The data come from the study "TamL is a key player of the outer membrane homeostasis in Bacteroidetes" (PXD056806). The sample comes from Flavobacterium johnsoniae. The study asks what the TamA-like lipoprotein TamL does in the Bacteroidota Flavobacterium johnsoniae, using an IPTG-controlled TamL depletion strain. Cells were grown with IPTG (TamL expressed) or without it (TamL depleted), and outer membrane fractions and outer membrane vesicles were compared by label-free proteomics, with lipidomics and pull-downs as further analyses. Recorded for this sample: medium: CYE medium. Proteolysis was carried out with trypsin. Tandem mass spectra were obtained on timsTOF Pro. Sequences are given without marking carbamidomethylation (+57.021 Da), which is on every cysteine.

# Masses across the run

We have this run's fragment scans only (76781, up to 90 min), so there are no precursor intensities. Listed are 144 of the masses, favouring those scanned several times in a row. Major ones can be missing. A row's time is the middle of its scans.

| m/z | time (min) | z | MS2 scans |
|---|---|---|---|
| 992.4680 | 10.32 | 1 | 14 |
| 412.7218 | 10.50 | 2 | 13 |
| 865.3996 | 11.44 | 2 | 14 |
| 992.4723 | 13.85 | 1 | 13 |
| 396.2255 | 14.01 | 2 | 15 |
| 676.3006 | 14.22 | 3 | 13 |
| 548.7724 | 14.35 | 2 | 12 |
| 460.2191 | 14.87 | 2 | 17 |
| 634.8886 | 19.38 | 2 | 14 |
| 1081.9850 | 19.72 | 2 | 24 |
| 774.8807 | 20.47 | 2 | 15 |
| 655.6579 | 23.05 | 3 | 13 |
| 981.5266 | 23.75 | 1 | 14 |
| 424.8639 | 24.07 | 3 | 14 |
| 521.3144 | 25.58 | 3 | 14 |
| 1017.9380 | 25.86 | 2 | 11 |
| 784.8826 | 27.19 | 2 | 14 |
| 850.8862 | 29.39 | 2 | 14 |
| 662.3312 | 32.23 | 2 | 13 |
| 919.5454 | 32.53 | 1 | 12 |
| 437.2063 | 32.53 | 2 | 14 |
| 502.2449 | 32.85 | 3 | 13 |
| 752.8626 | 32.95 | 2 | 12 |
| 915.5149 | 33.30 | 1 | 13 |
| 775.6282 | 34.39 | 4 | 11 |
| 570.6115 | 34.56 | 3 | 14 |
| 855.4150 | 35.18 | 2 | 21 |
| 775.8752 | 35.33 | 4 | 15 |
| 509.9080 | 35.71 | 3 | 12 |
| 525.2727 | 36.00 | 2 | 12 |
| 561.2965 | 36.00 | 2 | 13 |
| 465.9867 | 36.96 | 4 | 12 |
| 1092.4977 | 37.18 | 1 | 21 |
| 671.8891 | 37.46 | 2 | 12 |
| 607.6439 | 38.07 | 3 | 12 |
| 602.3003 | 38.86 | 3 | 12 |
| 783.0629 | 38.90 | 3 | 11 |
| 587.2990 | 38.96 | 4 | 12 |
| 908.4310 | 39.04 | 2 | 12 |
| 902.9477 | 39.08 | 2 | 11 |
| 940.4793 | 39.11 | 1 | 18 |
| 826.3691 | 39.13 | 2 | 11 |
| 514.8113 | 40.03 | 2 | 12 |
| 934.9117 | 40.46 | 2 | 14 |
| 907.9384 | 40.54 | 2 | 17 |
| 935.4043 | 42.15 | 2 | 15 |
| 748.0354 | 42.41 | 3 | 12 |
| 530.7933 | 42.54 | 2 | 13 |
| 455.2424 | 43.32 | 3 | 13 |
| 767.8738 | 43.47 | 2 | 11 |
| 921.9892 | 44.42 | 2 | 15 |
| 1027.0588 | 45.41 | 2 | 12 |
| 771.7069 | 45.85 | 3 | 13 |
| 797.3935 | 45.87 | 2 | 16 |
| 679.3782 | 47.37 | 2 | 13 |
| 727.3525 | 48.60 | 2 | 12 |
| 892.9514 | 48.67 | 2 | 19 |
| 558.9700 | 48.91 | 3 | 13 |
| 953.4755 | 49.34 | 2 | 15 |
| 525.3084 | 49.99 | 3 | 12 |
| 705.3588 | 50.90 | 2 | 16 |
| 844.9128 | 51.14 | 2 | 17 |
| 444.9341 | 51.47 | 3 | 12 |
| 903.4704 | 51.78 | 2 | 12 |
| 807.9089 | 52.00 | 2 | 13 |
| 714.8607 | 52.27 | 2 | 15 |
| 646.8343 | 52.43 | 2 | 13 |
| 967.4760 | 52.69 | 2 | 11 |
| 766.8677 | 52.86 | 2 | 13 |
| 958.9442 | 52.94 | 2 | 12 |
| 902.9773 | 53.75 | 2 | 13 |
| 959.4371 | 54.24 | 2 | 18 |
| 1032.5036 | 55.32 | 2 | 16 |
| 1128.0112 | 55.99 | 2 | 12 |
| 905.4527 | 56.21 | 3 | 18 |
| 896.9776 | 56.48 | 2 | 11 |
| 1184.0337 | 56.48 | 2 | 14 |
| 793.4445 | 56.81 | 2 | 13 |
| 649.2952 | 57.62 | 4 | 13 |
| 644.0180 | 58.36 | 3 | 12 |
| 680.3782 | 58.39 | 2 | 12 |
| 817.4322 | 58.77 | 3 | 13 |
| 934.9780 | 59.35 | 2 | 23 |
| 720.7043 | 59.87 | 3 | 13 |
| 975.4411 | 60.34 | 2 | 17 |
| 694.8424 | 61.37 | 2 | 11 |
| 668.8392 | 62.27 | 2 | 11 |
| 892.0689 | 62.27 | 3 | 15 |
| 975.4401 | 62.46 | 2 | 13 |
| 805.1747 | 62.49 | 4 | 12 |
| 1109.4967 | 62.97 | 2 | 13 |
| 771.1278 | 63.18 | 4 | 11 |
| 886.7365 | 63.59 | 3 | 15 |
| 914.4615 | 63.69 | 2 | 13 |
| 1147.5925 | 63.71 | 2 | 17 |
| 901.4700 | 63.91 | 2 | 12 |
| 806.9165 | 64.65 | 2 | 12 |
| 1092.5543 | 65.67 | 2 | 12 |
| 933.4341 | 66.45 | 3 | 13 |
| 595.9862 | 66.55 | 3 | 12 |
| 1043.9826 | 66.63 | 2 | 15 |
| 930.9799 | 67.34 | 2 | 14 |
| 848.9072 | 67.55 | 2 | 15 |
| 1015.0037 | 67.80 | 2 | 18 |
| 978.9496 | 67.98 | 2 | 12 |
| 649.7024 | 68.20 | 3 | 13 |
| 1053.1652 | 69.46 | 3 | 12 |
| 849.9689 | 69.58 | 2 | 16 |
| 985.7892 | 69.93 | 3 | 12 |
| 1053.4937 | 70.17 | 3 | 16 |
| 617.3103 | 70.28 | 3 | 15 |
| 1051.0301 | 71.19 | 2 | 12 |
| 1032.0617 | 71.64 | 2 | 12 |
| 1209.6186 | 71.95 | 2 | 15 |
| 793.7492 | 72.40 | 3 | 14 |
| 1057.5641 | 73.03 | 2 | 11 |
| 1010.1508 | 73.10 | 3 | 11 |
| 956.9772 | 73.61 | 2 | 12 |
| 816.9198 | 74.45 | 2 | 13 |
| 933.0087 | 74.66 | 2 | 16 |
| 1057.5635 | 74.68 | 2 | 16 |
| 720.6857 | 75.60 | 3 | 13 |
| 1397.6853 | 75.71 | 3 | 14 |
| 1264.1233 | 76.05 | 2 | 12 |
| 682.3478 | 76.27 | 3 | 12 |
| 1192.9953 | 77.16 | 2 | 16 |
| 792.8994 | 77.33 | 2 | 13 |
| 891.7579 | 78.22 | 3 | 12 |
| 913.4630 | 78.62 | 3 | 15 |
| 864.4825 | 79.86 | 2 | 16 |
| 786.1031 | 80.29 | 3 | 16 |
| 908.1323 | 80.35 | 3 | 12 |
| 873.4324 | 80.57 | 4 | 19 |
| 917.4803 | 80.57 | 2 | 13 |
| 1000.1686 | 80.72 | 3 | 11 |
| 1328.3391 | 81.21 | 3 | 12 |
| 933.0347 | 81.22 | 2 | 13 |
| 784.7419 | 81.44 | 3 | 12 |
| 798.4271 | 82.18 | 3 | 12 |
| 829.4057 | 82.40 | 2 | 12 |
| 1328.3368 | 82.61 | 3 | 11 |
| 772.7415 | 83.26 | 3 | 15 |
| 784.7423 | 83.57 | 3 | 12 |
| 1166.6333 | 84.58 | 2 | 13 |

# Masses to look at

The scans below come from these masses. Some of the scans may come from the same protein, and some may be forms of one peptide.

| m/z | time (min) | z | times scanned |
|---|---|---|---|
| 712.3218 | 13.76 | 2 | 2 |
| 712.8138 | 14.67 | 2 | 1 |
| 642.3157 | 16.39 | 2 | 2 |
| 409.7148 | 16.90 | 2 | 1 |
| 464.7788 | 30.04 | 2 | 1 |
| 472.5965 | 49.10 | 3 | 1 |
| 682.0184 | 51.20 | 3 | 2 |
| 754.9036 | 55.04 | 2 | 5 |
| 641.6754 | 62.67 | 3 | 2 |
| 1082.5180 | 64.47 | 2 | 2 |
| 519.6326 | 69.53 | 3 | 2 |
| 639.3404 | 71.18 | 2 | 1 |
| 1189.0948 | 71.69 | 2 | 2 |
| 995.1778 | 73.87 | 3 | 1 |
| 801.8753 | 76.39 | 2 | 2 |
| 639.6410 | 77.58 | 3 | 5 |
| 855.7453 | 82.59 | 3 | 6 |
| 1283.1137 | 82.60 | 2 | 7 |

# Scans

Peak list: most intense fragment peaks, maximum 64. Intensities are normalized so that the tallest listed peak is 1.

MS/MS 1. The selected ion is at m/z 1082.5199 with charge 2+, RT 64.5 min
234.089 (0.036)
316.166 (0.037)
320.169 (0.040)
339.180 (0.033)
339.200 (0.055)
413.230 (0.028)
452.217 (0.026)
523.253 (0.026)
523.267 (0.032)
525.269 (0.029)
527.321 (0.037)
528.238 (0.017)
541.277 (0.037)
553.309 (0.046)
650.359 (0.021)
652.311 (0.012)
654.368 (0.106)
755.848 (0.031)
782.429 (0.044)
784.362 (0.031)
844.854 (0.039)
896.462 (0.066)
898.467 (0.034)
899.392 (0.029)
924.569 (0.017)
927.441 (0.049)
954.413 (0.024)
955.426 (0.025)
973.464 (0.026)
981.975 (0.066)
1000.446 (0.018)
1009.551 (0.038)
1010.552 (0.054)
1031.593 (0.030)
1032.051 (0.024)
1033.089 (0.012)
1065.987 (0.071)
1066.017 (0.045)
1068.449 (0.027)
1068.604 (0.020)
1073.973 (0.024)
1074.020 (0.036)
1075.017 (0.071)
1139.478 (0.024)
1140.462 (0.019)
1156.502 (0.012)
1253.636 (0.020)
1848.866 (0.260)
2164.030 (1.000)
Suggested sequence: AMLPIQQNLSNGNMEANYR
Match confidence: 99%
From: Transporter (SAMN05444388_102590, A0A1M5JLB0)
Annotation: 316.17 b3, 413.23 b4, 452.22 y3, 523.27 y4, 652.31 y5, 654.37 b6, 755.85 y13^2, 782.43 b7, 896.46 b8, 954.41 y8, 1009.55 b9, 1068.45 y9, 1074.02 precursor-NH3^2, 1848.87 y16, 2164.03 precursor

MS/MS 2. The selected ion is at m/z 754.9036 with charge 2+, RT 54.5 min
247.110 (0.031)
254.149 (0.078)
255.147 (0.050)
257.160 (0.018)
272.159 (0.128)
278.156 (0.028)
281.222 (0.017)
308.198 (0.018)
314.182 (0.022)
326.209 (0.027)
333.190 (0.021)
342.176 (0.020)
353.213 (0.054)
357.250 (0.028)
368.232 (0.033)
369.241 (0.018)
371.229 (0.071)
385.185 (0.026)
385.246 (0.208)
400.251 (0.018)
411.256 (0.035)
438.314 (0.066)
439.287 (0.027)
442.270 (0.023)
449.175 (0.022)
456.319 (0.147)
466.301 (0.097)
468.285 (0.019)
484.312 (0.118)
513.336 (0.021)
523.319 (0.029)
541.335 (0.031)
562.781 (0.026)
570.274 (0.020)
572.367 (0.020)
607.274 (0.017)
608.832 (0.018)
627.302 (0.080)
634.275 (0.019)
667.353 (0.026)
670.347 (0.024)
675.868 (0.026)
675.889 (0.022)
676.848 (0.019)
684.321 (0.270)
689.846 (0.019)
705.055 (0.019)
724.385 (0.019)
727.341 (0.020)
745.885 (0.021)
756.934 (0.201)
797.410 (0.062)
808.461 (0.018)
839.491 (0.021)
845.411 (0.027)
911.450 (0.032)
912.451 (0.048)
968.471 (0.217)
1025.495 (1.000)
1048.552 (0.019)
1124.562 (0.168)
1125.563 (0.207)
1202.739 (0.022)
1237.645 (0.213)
Suggested sequence: GTILVGGNIGYTSEK
Match confidence: 99%
From: Outer membrane protein beta-barrel domain-containing protein (SAMN05444388_101417, O30488)
Annotation: 254.15 b3-H2O, 272.16 b3, 342.18 internal GGNI, 357.25 a4, 385.25 b4, 456.32 a5, 466.30 b5-H2O, 484.31 b5, 523.32 b6-H2O, 541.34 b6, 562.78 y11^2, 627.30 y5, 667.35 y13-NH3^2, 675.87 y13^2, 684.32 y6, 797.41 y7, 808.46 b9-NH3, 911.45 y8, 968.47 y9, 1025.50 y10, 1124.56 y11, 1125.56 y11+i, 1237.65 y12

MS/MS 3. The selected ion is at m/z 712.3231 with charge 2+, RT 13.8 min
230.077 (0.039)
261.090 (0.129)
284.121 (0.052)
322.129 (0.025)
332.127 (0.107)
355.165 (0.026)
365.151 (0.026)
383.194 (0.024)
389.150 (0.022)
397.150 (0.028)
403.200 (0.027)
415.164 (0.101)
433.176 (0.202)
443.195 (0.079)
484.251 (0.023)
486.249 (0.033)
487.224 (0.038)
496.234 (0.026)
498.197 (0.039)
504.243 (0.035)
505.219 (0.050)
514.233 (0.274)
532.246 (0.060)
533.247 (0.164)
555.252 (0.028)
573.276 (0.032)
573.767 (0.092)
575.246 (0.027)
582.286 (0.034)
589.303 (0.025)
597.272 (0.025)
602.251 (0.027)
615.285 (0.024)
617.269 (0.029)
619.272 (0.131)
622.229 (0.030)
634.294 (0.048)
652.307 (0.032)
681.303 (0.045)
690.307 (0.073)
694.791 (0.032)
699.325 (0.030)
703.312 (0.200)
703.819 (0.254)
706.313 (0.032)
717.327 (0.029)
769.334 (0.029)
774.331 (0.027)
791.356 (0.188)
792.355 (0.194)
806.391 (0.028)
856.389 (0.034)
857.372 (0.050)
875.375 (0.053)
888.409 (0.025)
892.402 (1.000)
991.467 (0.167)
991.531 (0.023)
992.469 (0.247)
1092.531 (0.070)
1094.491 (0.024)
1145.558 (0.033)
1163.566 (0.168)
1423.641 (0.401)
Suggested sequence: MEATVTTANNDEK
Match confidence: 99%
From: Cytochrome c oxidase, subunit III (Fjoh_1660, A5FJD2)
Annotation: 230.08 internal ND, 261.09 b2, 332.13 b3, 415.16 b4-H2O, 433.18 b4, 487.22 y4-H2O, 496.23 y9^2, 505.22 y4, 514.23 b5-H2O, 532.25 b5, 573.28 y11-H2O^2, 573.77 y11-NH3^2, 582.29 y11^2, 602.25 y5-NH3, 615.29 b6-H2O, 619.27 y5, 690.31 y6, 703.31 precursor-H2O^2, 703.82 precursor-NH3^2, 774.33 y7-NH3, 791.36 y7, 792.36 y7+i, 875.38 y8-NH3, 892.40 y8, 991.47 y9, 1092.53 y10, 1145.56 y11-H2O, 1163.57 y11, 1423.64 precursor

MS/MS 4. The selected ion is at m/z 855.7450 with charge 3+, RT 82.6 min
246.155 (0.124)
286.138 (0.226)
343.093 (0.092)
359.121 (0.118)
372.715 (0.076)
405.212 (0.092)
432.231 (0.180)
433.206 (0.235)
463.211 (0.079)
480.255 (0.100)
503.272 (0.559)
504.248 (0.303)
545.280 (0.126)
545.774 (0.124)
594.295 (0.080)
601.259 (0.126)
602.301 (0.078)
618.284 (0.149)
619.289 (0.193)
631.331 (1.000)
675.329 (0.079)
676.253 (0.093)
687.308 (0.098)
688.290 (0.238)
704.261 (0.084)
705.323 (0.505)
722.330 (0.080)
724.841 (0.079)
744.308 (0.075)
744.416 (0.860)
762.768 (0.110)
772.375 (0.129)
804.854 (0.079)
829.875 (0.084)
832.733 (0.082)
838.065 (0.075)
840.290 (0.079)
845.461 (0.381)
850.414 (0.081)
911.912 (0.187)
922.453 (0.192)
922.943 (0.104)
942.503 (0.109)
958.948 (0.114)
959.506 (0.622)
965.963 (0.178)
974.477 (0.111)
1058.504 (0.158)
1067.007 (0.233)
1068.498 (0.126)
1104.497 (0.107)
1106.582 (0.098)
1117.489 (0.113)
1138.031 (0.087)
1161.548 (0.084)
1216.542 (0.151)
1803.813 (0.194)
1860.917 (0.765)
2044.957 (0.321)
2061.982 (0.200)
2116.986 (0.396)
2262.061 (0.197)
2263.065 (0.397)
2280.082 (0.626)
Suggested sequence: DGIFANSPWIDENFNTIQAWAR
Match confidence: 99%
From: Transporter (SAMN05444388_102590, A0A1M5JLB0)
Annotation: 246.16 y2, 286.14 b3, 359.12 internal DEN, 372.72 y6^2, 405.21 a4, 432.23 y3, 433.21 b4, 480.26 y8^2, 503.27 y4, 504.25 b5, 545.28 y9-NH3^2, 601.26 b6-NH3, 602.30 y10-NH3^2, 618.28 b6, 631.33 y5, 675.33 y11^2, 687.31 b7-H2O, 688.29 b7-NH3, 705.32 b7, 744.42 y6, 845.46 y7, 922.45 y15-NH3^2, 959.51 y8, 965.96 y16-NH3^2, 974.48 y16^2, 1058.50 y18-NH3^2, 1067.01 y18^2, 1106.58 y9, 1216.54 b11, 1803.81 b16-H2O, 1860.92 y15, 2044.96 b18-H2O, 2061.98 y17, 2116.99 b19-NH3, 2262.06 y19-H2O, 2263.07 y19-NH3, 2280.08 y19

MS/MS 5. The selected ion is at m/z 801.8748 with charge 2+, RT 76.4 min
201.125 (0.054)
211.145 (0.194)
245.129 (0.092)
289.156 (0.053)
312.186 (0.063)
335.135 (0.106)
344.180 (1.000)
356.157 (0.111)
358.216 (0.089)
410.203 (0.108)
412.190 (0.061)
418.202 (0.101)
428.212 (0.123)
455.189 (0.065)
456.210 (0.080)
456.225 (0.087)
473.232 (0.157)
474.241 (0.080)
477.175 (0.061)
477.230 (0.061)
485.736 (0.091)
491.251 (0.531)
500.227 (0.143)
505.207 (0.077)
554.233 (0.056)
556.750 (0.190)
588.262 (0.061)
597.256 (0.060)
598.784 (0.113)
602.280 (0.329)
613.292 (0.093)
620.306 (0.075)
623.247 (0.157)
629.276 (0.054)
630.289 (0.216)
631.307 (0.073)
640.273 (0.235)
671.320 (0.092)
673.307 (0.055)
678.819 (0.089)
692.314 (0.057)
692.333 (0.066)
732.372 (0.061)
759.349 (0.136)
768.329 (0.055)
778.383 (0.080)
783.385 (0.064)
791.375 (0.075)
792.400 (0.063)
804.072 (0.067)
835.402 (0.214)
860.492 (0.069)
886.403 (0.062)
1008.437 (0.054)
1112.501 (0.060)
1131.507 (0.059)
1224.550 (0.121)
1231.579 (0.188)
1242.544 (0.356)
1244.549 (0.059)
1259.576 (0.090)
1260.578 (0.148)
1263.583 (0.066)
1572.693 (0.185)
Suggested sequence: QSTGVFSAGYNFPID
Match confidence: 90%
From: Outer membrane protein beta-barrel domain-containing protein (Fjoh_1745, A5FJ38)
Annotation: 289.16 a3, 335.14 internal GYN, 344.18 y3, 356.16 b4-H2O, 358.22 internal FPI, 456.21 b5-NH3, 473.23 b5, 491.25 y4, 588.26 y5-NH3, 620.31 b6, 778.38 b8, 835.40 b9, 1112.50 b11, 1231.58 a12, 1242.54 b12-NH3, 1259.58 b12

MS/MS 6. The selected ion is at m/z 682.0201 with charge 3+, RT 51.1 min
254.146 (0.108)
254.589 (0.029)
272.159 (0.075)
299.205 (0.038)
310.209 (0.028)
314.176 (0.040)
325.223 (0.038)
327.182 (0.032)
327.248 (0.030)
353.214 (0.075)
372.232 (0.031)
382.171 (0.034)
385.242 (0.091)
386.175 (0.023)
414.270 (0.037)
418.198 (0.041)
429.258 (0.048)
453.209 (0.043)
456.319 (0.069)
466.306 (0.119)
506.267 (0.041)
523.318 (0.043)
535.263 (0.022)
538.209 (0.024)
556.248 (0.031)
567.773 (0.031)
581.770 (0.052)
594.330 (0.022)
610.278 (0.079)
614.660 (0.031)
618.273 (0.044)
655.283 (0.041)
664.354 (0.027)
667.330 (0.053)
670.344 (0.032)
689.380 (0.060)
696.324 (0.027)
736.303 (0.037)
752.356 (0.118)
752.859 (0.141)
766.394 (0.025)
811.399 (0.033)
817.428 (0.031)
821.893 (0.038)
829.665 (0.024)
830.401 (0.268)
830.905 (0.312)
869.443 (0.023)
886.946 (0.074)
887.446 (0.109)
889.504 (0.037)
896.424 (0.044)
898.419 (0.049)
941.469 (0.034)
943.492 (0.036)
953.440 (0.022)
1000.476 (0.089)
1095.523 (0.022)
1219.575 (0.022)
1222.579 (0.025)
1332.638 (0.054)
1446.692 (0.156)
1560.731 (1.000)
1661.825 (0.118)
Compared with scan 2, this peptide measures about 535.25 Da heavier. The peaks in common include that scan's b3 and b4. Moved by the same mass, divided by the ion's charge: scan 2's y6 to 1219.58 (y10 here), y7 to 1332.64 (y11 here), y8 to 1446.69 (y12 here), y10 to 1560.73 (y14 here), y11^2 to 830.40 (y15^2 here).
Suggested sequence: GTILVGGNIGYTSEKSEYR
Match confidence: 99%
From: Outer membrane protein beta-barrel domain-containing protein (SAMN05444388_101417, O30488)
Annotation: 254.15 b3-H2O, 272.16 b3, 385.24 b4, 466.31 b5-H2O, 523.32 b6-H2O, 581.77 y9^2, 610.28 y10^2, 664.35 y5-H2O, 752.36 y13^2, 752.86 y13^2+i, 811.40 y6, 821.89 y15-NH3^2, 830.40 y15^2, 830.91 y15^2+i, 886.95 y16^2, 887.45 y16^2+i, 898.42 y7, 943.49 y17^2, 1219.58 y10, 1332.64 y11, 1446.69 y12, 1560.73 y14

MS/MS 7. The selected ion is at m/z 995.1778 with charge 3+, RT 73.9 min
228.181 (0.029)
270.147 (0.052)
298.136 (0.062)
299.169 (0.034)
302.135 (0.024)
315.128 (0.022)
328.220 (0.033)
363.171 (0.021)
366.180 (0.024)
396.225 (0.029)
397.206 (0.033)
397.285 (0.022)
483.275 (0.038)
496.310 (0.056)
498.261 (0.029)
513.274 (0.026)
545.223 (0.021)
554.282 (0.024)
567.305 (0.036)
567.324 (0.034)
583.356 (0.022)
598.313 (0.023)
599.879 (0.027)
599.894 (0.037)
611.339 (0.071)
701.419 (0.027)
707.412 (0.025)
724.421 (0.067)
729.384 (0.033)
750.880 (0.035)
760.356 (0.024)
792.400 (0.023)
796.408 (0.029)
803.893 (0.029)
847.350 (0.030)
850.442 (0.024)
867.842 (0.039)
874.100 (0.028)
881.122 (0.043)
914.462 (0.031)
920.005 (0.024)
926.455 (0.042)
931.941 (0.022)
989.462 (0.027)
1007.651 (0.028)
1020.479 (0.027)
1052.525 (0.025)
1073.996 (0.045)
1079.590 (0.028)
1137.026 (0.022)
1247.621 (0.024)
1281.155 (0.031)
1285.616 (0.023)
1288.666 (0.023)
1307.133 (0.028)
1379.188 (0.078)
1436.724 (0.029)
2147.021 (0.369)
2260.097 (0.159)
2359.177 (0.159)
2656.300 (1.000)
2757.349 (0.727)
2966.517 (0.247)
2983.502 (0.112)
Suggested sequence: LITPAEVIGINGAEHVESLDIEENGAHR
Match confidence: 90%
From: Ferredoxin--NADP reductase (Fjoh_1507, A5FJT9)
Annotation: 270.15 internal TPA, 328.22 b3, 366.18 internal EHV, 397.21 internal PAEV, 496.31 b5, 554.28 y5, 724.42 b7, 931.94 y17^2, 1074.00 y20^2, 1379.19 y26^2, 2147.02 y20, 2260.10 y21, 2359.18 y22, 2656.30 y25, 2757.35 y26, 2983.50 precursor

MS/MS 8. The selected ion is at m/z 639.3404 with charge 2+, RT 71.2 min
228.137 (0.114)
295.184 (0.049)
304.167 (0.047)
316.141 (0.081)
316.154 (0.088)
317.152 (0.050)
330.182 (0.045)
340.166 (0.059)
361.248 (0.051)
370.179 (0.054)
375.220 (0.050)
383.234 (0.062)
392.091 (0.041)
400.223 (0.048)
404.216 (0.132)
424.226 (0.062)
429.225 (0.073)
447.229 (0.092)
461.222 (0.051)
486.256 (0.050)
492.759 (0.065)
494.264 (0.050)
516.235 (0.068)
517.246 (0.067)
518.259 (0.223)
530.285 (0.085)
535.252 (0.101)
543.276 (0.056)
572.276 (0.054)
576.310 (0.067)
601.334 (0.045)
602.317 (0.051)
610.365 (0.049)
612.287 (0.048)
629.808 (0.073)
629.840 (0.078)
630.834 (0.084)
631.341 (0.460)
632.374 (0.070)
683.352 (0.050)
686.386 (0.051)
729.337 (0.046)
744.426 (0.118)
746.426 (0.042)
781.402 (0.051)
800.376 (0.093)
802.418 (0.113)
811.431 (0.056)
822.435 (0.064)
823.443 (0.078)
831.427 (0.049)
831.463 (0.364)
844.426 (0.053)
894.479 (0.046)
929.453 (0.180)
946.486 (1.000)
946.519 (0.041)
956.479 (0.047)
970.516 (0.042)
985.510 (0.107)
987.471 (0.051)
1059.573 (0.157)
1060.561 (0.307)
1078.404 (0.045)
Suggested sequence: AFIDSILNGEAK
Match confidence: 99%
From: ABC transporter related (Fjoh_2622, A5FGL8)
Annotation: 228.14 internal LN, 316.15 internal IDS, 404.22 y4, 447.23 b4, 518.26 y5, 530.29 y10^2, 630.83 precursor-NH3^2, 631.34 y6, 744.43 y7, 831.46 y8, 929.45 y9-NH3, 946.49 y9, 1059.57 y10

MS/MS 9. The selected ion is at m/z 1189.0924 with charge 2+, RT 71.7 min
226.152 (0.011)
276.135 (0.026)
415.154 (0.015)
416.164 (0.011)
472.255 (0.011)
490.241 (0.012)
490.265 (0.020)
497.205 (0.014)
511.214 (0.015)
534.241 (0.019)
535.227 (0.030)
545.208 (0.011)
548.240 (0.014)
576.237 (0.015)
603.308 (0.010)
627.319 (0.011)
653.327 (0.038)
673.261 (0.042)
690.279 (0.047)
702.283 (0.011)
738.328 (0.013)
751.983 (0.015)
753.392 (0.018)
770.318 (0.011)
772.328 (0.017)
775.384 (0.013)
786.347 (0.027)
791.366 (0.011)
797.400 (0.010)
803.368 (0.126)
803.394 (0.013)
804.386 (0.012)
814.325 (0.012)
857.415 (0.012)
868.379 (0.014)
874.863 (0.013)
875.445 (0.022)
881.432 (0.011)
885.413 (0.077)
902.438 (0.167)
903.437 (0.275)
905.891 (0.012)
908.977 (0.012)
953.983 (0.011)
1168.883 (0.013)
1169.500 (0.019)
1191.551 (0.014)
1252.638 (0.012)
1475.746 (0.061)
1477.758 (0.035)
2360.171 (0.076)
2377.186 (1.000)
Suggested sequence: NANDFQIVPQAGLAGEVYQTNK
Match confidence: 90%
From: Transporter (SAMN05444388_102590, A0A1M5JLB0)
Annotation: 415.15 b4, 472.26 y4-H2O, 490.27 y4, 545.21 b5-NH3, 653.33 y5, 673.26 b6-NH3, 690.28 b6, 786.35 b7-NH3, 803.37 b7, 881.43 y7, 885.41 b8-NH3, 902.44 b8, 1475.75 y14, 2377.19 precursor

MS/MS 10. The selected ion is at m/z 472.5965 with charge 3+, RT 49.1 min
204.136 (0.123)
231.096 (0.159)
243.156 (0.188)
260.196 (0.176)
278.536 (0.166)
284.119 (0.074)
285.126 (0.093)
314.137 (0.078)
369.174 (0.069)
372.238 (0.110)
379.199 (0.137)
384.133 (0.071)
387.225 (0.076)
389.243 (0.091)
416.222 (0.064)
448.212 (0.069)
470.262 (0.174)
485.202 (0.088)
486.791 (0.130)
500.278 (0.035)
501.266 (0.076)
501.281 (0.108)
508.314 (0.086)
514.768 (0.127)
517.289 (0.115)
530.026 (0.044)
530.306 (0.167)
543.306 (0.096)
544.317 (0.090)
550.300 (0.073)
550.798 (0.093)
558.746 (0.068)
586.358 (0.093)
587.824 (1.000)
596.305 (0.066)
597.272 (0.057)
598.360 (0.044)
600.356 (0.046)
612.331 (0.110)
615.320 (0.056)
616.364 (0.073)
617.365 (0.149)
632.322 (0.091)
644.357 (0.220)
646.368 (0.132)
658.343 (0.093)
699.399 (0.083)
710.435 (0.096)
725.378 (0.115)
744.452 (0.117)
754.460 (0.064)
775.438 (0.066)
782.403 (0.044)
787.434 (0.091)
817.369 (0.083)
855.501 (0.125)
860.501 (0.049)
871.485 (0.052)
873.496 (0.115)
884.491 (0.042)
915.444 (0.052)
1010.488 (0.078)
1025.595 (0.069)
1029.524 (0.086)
Suggested sequence: GALDSVEKVQELK
Match confidence: 99%
From: Ferredoxin--NADP reductase (Fjoh_1507, A5FJT9)
Annotation: 260.20 y2, 389.24 y3, 470.26 internal VQEL, 486.79 y8^2, 500.28 y4-NH3, 517.29 y4, 530.31 y9^2, 587.82 y10^2, 598.36 y5-H2O, 616.36 y5, 644.36 y11^2, 744.45 y6, 782.40 b8-H2O, 855.50 y7-H2O, 873.50 y7

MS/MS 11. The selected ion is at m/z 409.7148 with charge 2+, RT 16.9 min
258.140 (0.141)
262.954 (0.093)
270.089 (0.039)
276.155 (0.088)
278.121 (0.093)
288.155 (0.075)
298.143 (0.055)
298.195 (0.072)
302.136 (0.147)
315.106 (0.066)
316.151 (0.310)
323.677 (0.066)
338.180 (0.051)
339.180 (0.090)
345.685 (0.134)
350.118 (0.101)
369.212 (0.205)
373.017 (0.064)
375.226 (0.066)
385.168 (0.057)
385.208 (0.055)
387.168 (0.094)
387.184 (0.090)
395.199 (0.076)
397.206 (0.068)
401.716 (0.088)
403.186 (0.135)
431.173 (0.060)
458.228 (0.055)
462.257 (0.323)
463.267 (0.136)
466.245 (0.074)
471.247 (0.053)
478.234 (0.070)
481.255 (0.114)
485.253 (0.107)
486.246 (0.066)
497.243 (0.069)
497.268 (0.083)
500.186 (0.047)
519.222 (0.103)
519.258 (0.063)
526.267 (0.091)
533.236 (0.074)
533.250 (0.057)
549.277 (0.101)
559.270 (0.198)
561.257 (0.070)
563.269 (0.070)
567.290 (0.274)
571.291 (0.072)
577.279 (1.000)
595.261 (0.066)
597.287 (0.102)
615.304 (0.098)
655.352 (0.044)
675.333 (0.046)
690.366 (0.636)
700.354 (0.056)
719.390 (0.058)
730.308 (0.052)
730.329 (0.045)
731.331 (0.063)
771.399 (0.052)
Suggested sequence: GALDSVEK
Match confidence: 99%
From: Ferredoxin--NADP reductase (Fjoh_1507, A5FJT9)
Annotation: 258.14 y2-H2O, 276.16 y2, 302.14 internal DSV, 316.15 internal LDS, 345.69 y6^2, 375.23 y3, 387.18 internal ALDS, 462.26 y4, 559.27 y5-H2O, 577.28 y5, 690.37 y6

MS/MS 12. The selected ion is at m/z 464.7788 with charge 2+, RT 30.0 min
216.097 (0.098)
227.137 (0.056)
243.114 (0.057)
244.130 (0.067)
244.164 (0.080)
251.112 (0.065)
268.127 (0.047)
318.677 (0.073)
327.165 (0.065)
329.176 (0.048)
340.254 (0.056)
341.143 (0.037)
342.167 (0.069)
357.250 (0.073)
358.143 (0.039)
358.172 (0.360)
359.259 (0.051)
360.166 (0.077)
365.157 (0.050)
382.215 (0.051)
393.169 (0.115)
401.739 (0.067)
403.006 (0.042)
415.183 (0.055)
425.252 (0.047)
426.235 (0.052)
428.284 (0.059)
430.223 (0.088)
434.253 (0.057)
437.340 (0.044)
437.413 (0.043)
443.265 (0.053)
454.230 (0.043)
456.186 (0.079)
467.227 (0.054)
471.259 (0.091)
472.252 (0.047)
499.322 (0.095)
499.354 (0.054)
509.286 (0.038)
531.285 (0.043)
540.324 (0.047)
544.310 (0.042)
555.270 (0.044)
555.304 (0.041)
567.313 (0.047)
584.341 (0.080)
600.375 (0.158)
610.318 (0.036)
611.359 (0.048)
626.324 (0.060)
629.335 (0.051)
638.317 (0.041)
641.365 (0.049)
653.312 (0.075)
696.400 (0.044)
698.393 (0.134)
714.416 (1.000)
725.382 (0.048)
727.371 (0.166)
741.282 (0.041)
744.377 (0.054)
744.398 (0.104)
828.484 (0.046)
Suggested sequence: TLNTAAIPK
Match confidence: 99%
From: ABC transporter related (Fjoh_2622, A5FGL8)
Annotation: 227.14 y2-NH3, 244.13 internal TAA, 244.16 y2, 329.18 b3, 357.25 y3, 358.17 internal NTAA, 428.28 y4, 430.22 b4, 499.32 y5, 555.27 b6-NH3, 600.38 y6, 696.40 y7-H2O, 714.42 y7

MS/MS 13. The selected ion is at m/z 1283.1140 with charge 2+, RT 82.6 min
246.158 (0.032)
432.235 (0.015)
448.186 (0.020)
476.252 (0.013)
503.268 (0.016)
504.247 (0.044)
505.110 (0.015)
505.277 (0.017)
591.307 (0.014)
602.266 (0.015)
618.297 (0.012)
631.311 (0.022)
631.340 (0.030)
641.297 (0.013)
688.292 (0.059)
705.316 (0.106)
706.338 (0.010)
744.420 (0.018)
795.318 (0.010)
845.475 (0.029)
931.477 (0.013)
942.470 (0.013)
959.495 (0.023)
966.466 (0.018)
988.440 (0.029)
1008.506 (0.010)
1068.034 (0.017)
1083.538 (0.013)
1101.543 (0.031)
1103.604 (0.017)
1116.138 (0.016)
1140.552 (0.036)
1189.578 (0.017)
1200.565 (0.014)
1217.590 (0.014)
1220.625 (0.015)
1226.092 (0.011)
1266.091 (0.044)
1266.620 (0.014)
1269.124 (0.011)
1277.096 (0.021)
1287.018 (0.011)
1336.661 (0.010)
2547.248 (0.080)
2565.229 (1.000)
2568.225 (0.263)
Same neutral mass as scan 4, in a different charge state and at about the same time. Shared peaks include scan 4's b7, y2, y3, y4, y5, y6, y7 and y8.
Suggested sequence: DGIFANSPWIDENFNTIQAWAR
Match confidence: 99%
From: Transporter (SAMN05444388_102590, A0A1M5JLB0)
Annotation: 246.16 y2, 432.24 y3, 476.25 a5, 503.27 y4, 504.25 b5, 618.30 b6, 631.34 y5, 641.30 internal PWIDE, 688.29 b7-NH3, 705.32 b7, 744.42 y6, 845.48 y7, 942.47 y8-NH3, 959.50 y8, 988.44 b9, 1083.54 b10-H2O, 1101.54 b10, 1140.55 y19^2, 1220.63 y10, 2565.23 precursor

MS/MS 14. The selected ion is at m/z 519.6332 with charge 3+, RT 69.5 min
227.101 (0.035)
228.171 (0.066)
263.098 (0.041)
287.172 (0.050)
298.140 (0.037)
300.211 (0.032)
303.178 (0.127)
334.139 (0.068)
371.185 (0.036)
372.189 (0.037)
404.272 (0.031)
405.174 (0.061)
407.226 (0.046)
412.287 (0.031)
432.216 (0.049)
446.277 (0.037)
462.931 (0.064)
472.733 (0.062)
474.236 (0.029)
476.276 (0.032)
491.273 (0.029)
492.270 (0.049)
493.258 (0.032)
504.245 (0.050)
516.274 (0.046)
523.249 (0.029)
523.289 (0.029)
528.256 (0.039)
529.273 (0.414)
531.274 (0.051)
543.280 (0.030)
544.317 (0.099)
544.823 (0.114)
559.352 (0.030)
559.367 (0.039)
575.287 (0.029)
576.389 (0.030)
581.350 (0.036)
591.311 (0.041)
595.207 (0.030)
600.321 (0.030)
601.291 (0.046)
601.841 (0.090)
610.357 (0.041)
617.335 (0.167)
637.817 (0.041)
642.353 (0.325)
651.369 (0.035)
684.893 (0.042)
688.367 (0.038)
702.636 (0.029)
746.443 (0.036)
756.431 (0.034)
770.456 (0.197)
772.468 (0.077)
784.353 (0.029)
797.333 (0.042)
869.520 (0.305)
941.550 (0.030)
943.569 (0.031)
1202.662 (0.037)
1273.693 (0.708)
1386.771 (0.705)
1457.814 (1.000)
Suggested sequence: VALADFAVKLPEQR
Match confidence: 99%
From: Cytochrome c oxidase, subunit III (Fjoh_1660, A5FJD2)
Annotation: 227.10 internal PE, 228.17 internal VK, 303.18 y2, 334.14 internal ADF, 432.22 y3, 446.28 internal FAVK, 462.93 y12^3, 529.27 y4, 544.32 y9^2, 544.82 y9^2+i, 617.34 b6, 642.35 y5, 684.89 y12-H2O^2, 688.37 b7, 770.46 y6, 869.52 y7, 1202.66 y10, 1273.69 y11, 1386.77 y12, 1457.81 y13

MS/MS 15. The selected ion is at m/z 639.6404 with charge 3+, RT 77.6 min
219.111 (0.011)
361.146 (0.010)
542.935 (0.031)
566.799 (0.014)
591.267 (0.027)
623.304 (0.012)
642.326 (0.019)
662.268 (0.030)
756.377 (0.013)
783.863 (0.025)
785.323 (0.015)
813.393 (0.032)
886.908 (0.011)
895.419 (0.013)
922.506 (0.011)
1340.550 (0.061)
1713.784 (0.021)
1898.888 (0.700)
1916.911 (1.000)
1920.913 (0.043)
Suggested sequence: QYNLDLPNTAGDILFGK + a calcium ion in place of two protons (+37.947 Da) (site open)
Match confidence: 40%
From: Transporter (SAMN05444388_102590, A0A1M5JLB0), if the peptide is right
Annotation: 566.80 y11^2, 756.38 y14^2, 785.32 b6, 813.39 y15^2, 1340.55 b12, 1713.78 b15, 1916.91 precursor

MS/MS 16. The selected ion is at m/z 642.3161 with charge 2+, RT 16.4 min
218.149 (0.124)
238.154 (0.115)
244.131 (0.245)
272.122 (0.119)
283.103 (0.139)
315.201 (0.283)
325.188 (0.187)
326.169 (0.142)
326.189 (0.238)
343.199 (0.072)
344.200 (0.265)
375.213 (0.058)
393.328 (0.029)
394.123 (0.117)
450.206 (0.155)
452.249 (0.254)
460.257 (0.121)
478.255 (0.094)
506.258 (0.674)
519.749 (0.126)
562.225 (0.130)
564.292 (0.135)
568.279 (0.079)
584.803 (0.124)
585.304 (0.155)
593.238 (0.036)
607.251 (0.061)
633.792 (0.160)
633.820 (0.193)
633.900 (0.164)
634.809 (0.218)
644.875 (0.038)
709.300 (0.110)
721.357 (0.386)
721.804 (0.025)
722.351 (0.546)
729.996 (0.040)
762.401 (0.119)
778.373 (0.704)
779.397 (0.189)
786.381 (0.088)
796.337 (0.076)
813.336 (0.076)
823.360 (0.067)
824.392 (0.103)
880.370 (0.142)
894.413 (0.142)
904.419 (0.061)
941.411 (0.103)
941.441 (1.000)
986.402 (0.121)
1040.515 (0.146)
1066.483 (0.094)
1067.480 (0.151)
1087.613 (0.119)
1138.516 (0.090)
Suggested sequence: DKVYGPGN[Deamidated]AYAK
Match confidence: 95%
From: Outer membrane protein beta-barrel domain-containing protein (SAMN05444388_101417, O30488)
Annotation: 218.15 y2, 244.13 b2, 315.20 a3, 325.19 b3-H2O, 326.17 b3-NH3, 343.20 b3, 452.25 y4, 506.26 b4, 584.80 y11^2, 585.30 y11^2+i, 633.79 precursor-NH3^2, 721.36 y7, 778.37 y8, 941.44 y9, 1040.52 y10, 1066.48 b10

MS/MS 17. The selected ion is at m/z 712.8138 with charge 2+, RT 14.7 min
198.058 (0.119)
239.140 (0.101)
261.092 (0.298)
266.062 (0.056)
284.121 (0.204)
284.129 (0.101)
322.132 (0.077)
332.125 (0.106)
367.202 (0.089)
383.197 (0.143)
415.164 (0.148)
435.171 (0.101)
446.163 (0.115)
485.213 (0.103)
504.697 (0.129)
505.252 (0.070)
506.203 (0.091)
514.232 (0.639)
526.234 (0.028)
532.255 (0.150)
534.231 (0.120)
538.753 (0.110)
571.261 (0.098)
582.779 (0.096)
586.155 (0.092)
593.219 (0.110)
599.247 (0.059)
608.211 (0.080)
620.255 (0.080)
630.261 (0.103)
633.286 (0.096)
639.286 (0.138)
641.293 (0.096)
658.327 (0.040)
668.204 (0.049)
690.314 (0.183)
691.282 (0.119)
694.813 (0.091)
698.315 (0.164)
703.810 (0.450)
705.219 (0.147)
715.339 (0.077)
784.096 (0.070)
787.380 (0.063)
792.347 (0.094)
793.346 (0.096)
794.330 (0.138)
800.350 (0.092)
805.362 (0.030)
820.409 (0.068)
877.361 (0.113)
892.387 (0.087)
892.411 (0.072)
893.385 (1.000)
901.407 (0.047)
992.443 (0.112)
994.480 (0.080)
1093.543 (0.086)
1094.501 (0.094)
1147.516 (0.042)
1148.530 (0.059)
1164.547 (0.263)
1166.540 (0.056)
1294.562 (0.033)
Compared with scan 3, the neutral mass is about 0.98 Da heavier. The peaks in common include scan 3's b2 and b3. Moved by the same mass: scan 3's y4 to 506.20, y5 to 620.26, y6 to 691.28, y7 to 792.35, y8 to 893.39.
Suggested sequence: MEATVTTANN[Deamidated]DEK
Match confidence: 75%
Next best: MEATVTTAN[Deamidated]NDEK (prob. 20%)
From: Cytochrome c oxidase, subunit III (Fjoh_1660, A5FJD2)
Annotation, taking the likeliest candidate: 261.09 b2, 332.13 b3, 415.16 b4-H2O, 506.20 y4, 514.23 b5-H2O, 582.78 y11^2, 620.26 y5, 633.29 b6, 691.28 y6, 703.81 precursor-H2O^2, 787.38 b8-H2O, 792.35 y7, 793.35 y7+i, 805.36 b8, 893.39 y8, 901.41 b9-H2O, 992.44 y9, 1147.52 y11-NH3, 1164.55 y11

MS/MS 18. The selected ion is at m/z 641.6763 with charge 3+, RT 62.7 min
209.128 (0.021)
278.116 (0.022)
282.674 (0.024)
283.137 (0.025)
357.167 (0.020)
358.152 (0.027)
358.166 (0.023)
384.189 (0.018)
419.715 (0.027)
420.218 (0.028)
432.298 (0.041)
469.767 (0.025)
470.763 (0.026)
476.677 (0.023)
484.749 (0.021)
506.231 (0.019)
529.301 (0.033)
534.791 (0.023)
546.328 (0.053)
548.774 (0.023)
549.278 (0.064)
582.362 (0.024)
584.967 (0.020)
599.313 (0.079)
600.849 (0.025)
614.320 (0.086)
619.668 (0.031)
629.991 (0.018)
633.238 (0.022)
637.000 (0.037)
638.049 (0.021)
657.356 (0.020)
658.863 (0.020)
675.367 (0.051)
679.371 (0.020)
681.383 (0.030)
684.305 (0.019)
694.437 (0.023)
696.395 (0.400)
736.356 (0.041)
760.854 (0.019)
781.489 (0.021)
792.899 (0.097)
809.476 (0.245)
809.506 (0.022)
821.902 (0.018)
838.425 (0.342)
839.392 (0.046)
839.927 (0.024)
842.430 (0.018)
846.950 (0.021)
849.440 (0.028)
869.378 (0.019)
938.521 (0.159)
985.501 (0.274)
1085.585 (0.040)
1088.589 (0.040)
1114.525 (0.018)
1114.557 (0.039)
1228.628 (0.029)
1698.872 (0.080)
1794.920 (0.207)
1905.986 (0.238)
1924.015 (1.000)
Suggested sequence: KPLIEDIEFYEDKGVK
Match confidence: 99%
From: Ferredoxin--NADP reductase (Fjoh_1507, A5FJT9)
Annotation: 209.13 b2-NH3, 282.67 b5-NH3^2, 419.72 y7^2, 420.22 y7^2+i, 469.77 b8^2, 484.75 y8-NH3^2, 529.30 y5-NH3, 534.79 b9-NH3^2, 546.33 y5, 548.77 y9-H2O^2, 614.32 y10^2, 657.36 y6-H2O, 675.37 y6, 679.37 b6-NH3, 681.38 internal PLIEDI, 696.40 b6, 736.36 y12^2, 781.49 a7, 792.90 y13^2, 809.48 b7, 838.43 y7, 849.44 y14^2, 938.52 b8, 985.50 y8, 1085.59 b9, 1114.56 y9, 1794.92 y15

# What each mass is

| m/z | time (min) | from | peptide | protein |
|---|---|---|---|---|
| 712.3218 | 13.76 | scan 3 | MEATVTTANNDEK | Cytochrome c oxidase, subunit III (A5FJD2) |
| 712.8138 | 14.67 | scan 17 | MEATVTTANN[Deamidated]DEK (site uncertain) | Cytochrome c oxidase, subunit III (A5FJD2) |
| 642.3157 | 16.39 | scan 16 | DKVYGPGN[Deamidated]AYAK | Outer membrane protein beta-barrel domain-containing protein (O30488) |
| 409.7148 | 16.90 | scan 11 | GALDSVEK | Fjoh_1507 |
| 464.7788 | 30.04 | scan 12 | TLNTAAIPK | ABC transporter related (A5FGL8) |
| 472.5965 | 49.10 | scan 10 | GALDSVEKVQELK | Fjoh_1507 |
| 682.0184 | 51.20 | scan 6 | GTILVGGNIGYTSEKSEYR | Outer membrane protein beta-barrel domain-containing protein (O30488) |
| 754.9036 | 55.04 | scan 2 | GTILVGGNIGYTSEK | Outer membrane protein beta-barrel domain-containing protein (O30488) |
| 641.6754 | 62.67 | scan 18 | KPLIEDIEFYEDKGVK | Fjoh_1507 |
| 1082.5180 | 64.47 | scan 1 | AMLPIQQNLSNGNMEANYR | Transporter (A0A1M5JLB0) |
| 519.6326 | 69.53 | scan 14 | VALADFAVKLPEQR | Cytochrome c oxidase, subunit III (A5FJD2) |
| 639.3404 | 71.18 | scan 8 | AFIDSILNGEAK | ABC transporter related (A5FGL8) |
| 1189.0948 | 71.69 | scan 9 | NANDFQIVPQAGLAGEVYQTNK | Transporter (A0A1M5JLB0) |
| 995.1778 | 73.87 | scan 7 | LITPAEVIGINGAEHVESLDIEENGAHR | Fjoh_1507 |
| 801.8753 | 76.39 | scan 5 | QSTGVFSAGYNFPID | Outer membrane protein beta-barrel domain-containing protein (A5FJ38) |
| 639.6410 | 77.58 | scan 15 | QYNLDLPNTAGDILFGK with a calcium ion in place of two protons (+37.947 Da); the site is not settled (only a guess) | Transporter (A0A1M5JLB0), if the peptide is right |
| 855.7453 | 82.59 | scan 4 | DGIFANSPWIDENFNTIQAWAR | Transporter (A0A1M5JLB0) |
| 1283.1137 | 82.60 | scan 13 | DGIFANSPWIDENFNTIQAWAR | Transporter (A0A1M5JLB0) |

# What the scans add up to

- Scans 1, 4, 9 and 13: 3 peptides of Transporter (SAMN05444388_102590, A0A1M5JLB0). These scans cover residues 77-98, 238-259 and 292-310 of its 319 residues. Scan 15 may belong here too.
- Scans 2, 6 and 16: 3 peptides of Outer membrane protein beta-barrel domain-containing protein (SAMN05444388_101417, O30488). These scans cover residues 21-39 and 119-130 of its 194 residues.
- Scans 3, 14 and 17: 2 peptides of Cytochrome c oxidase, subunit III (Fjoh_1660, A5FJD2). These scans cover residues 1-13 and 165-178 of its 328 residues.
- Scans 7, 10, 11 and 18: 4 peptides of Ferredoxin--NADP reductase (Fjoh_1507, A5FJT9). These scans cover residues 125-140, 188-200 and 207-234 of its 350 residues.
- Scans 8 and 12: 2 peptides of ABC transporter related (Fjoh_2622, A5FGL8). These scans cover residues 16-27 and 162-170 of its 413 residues.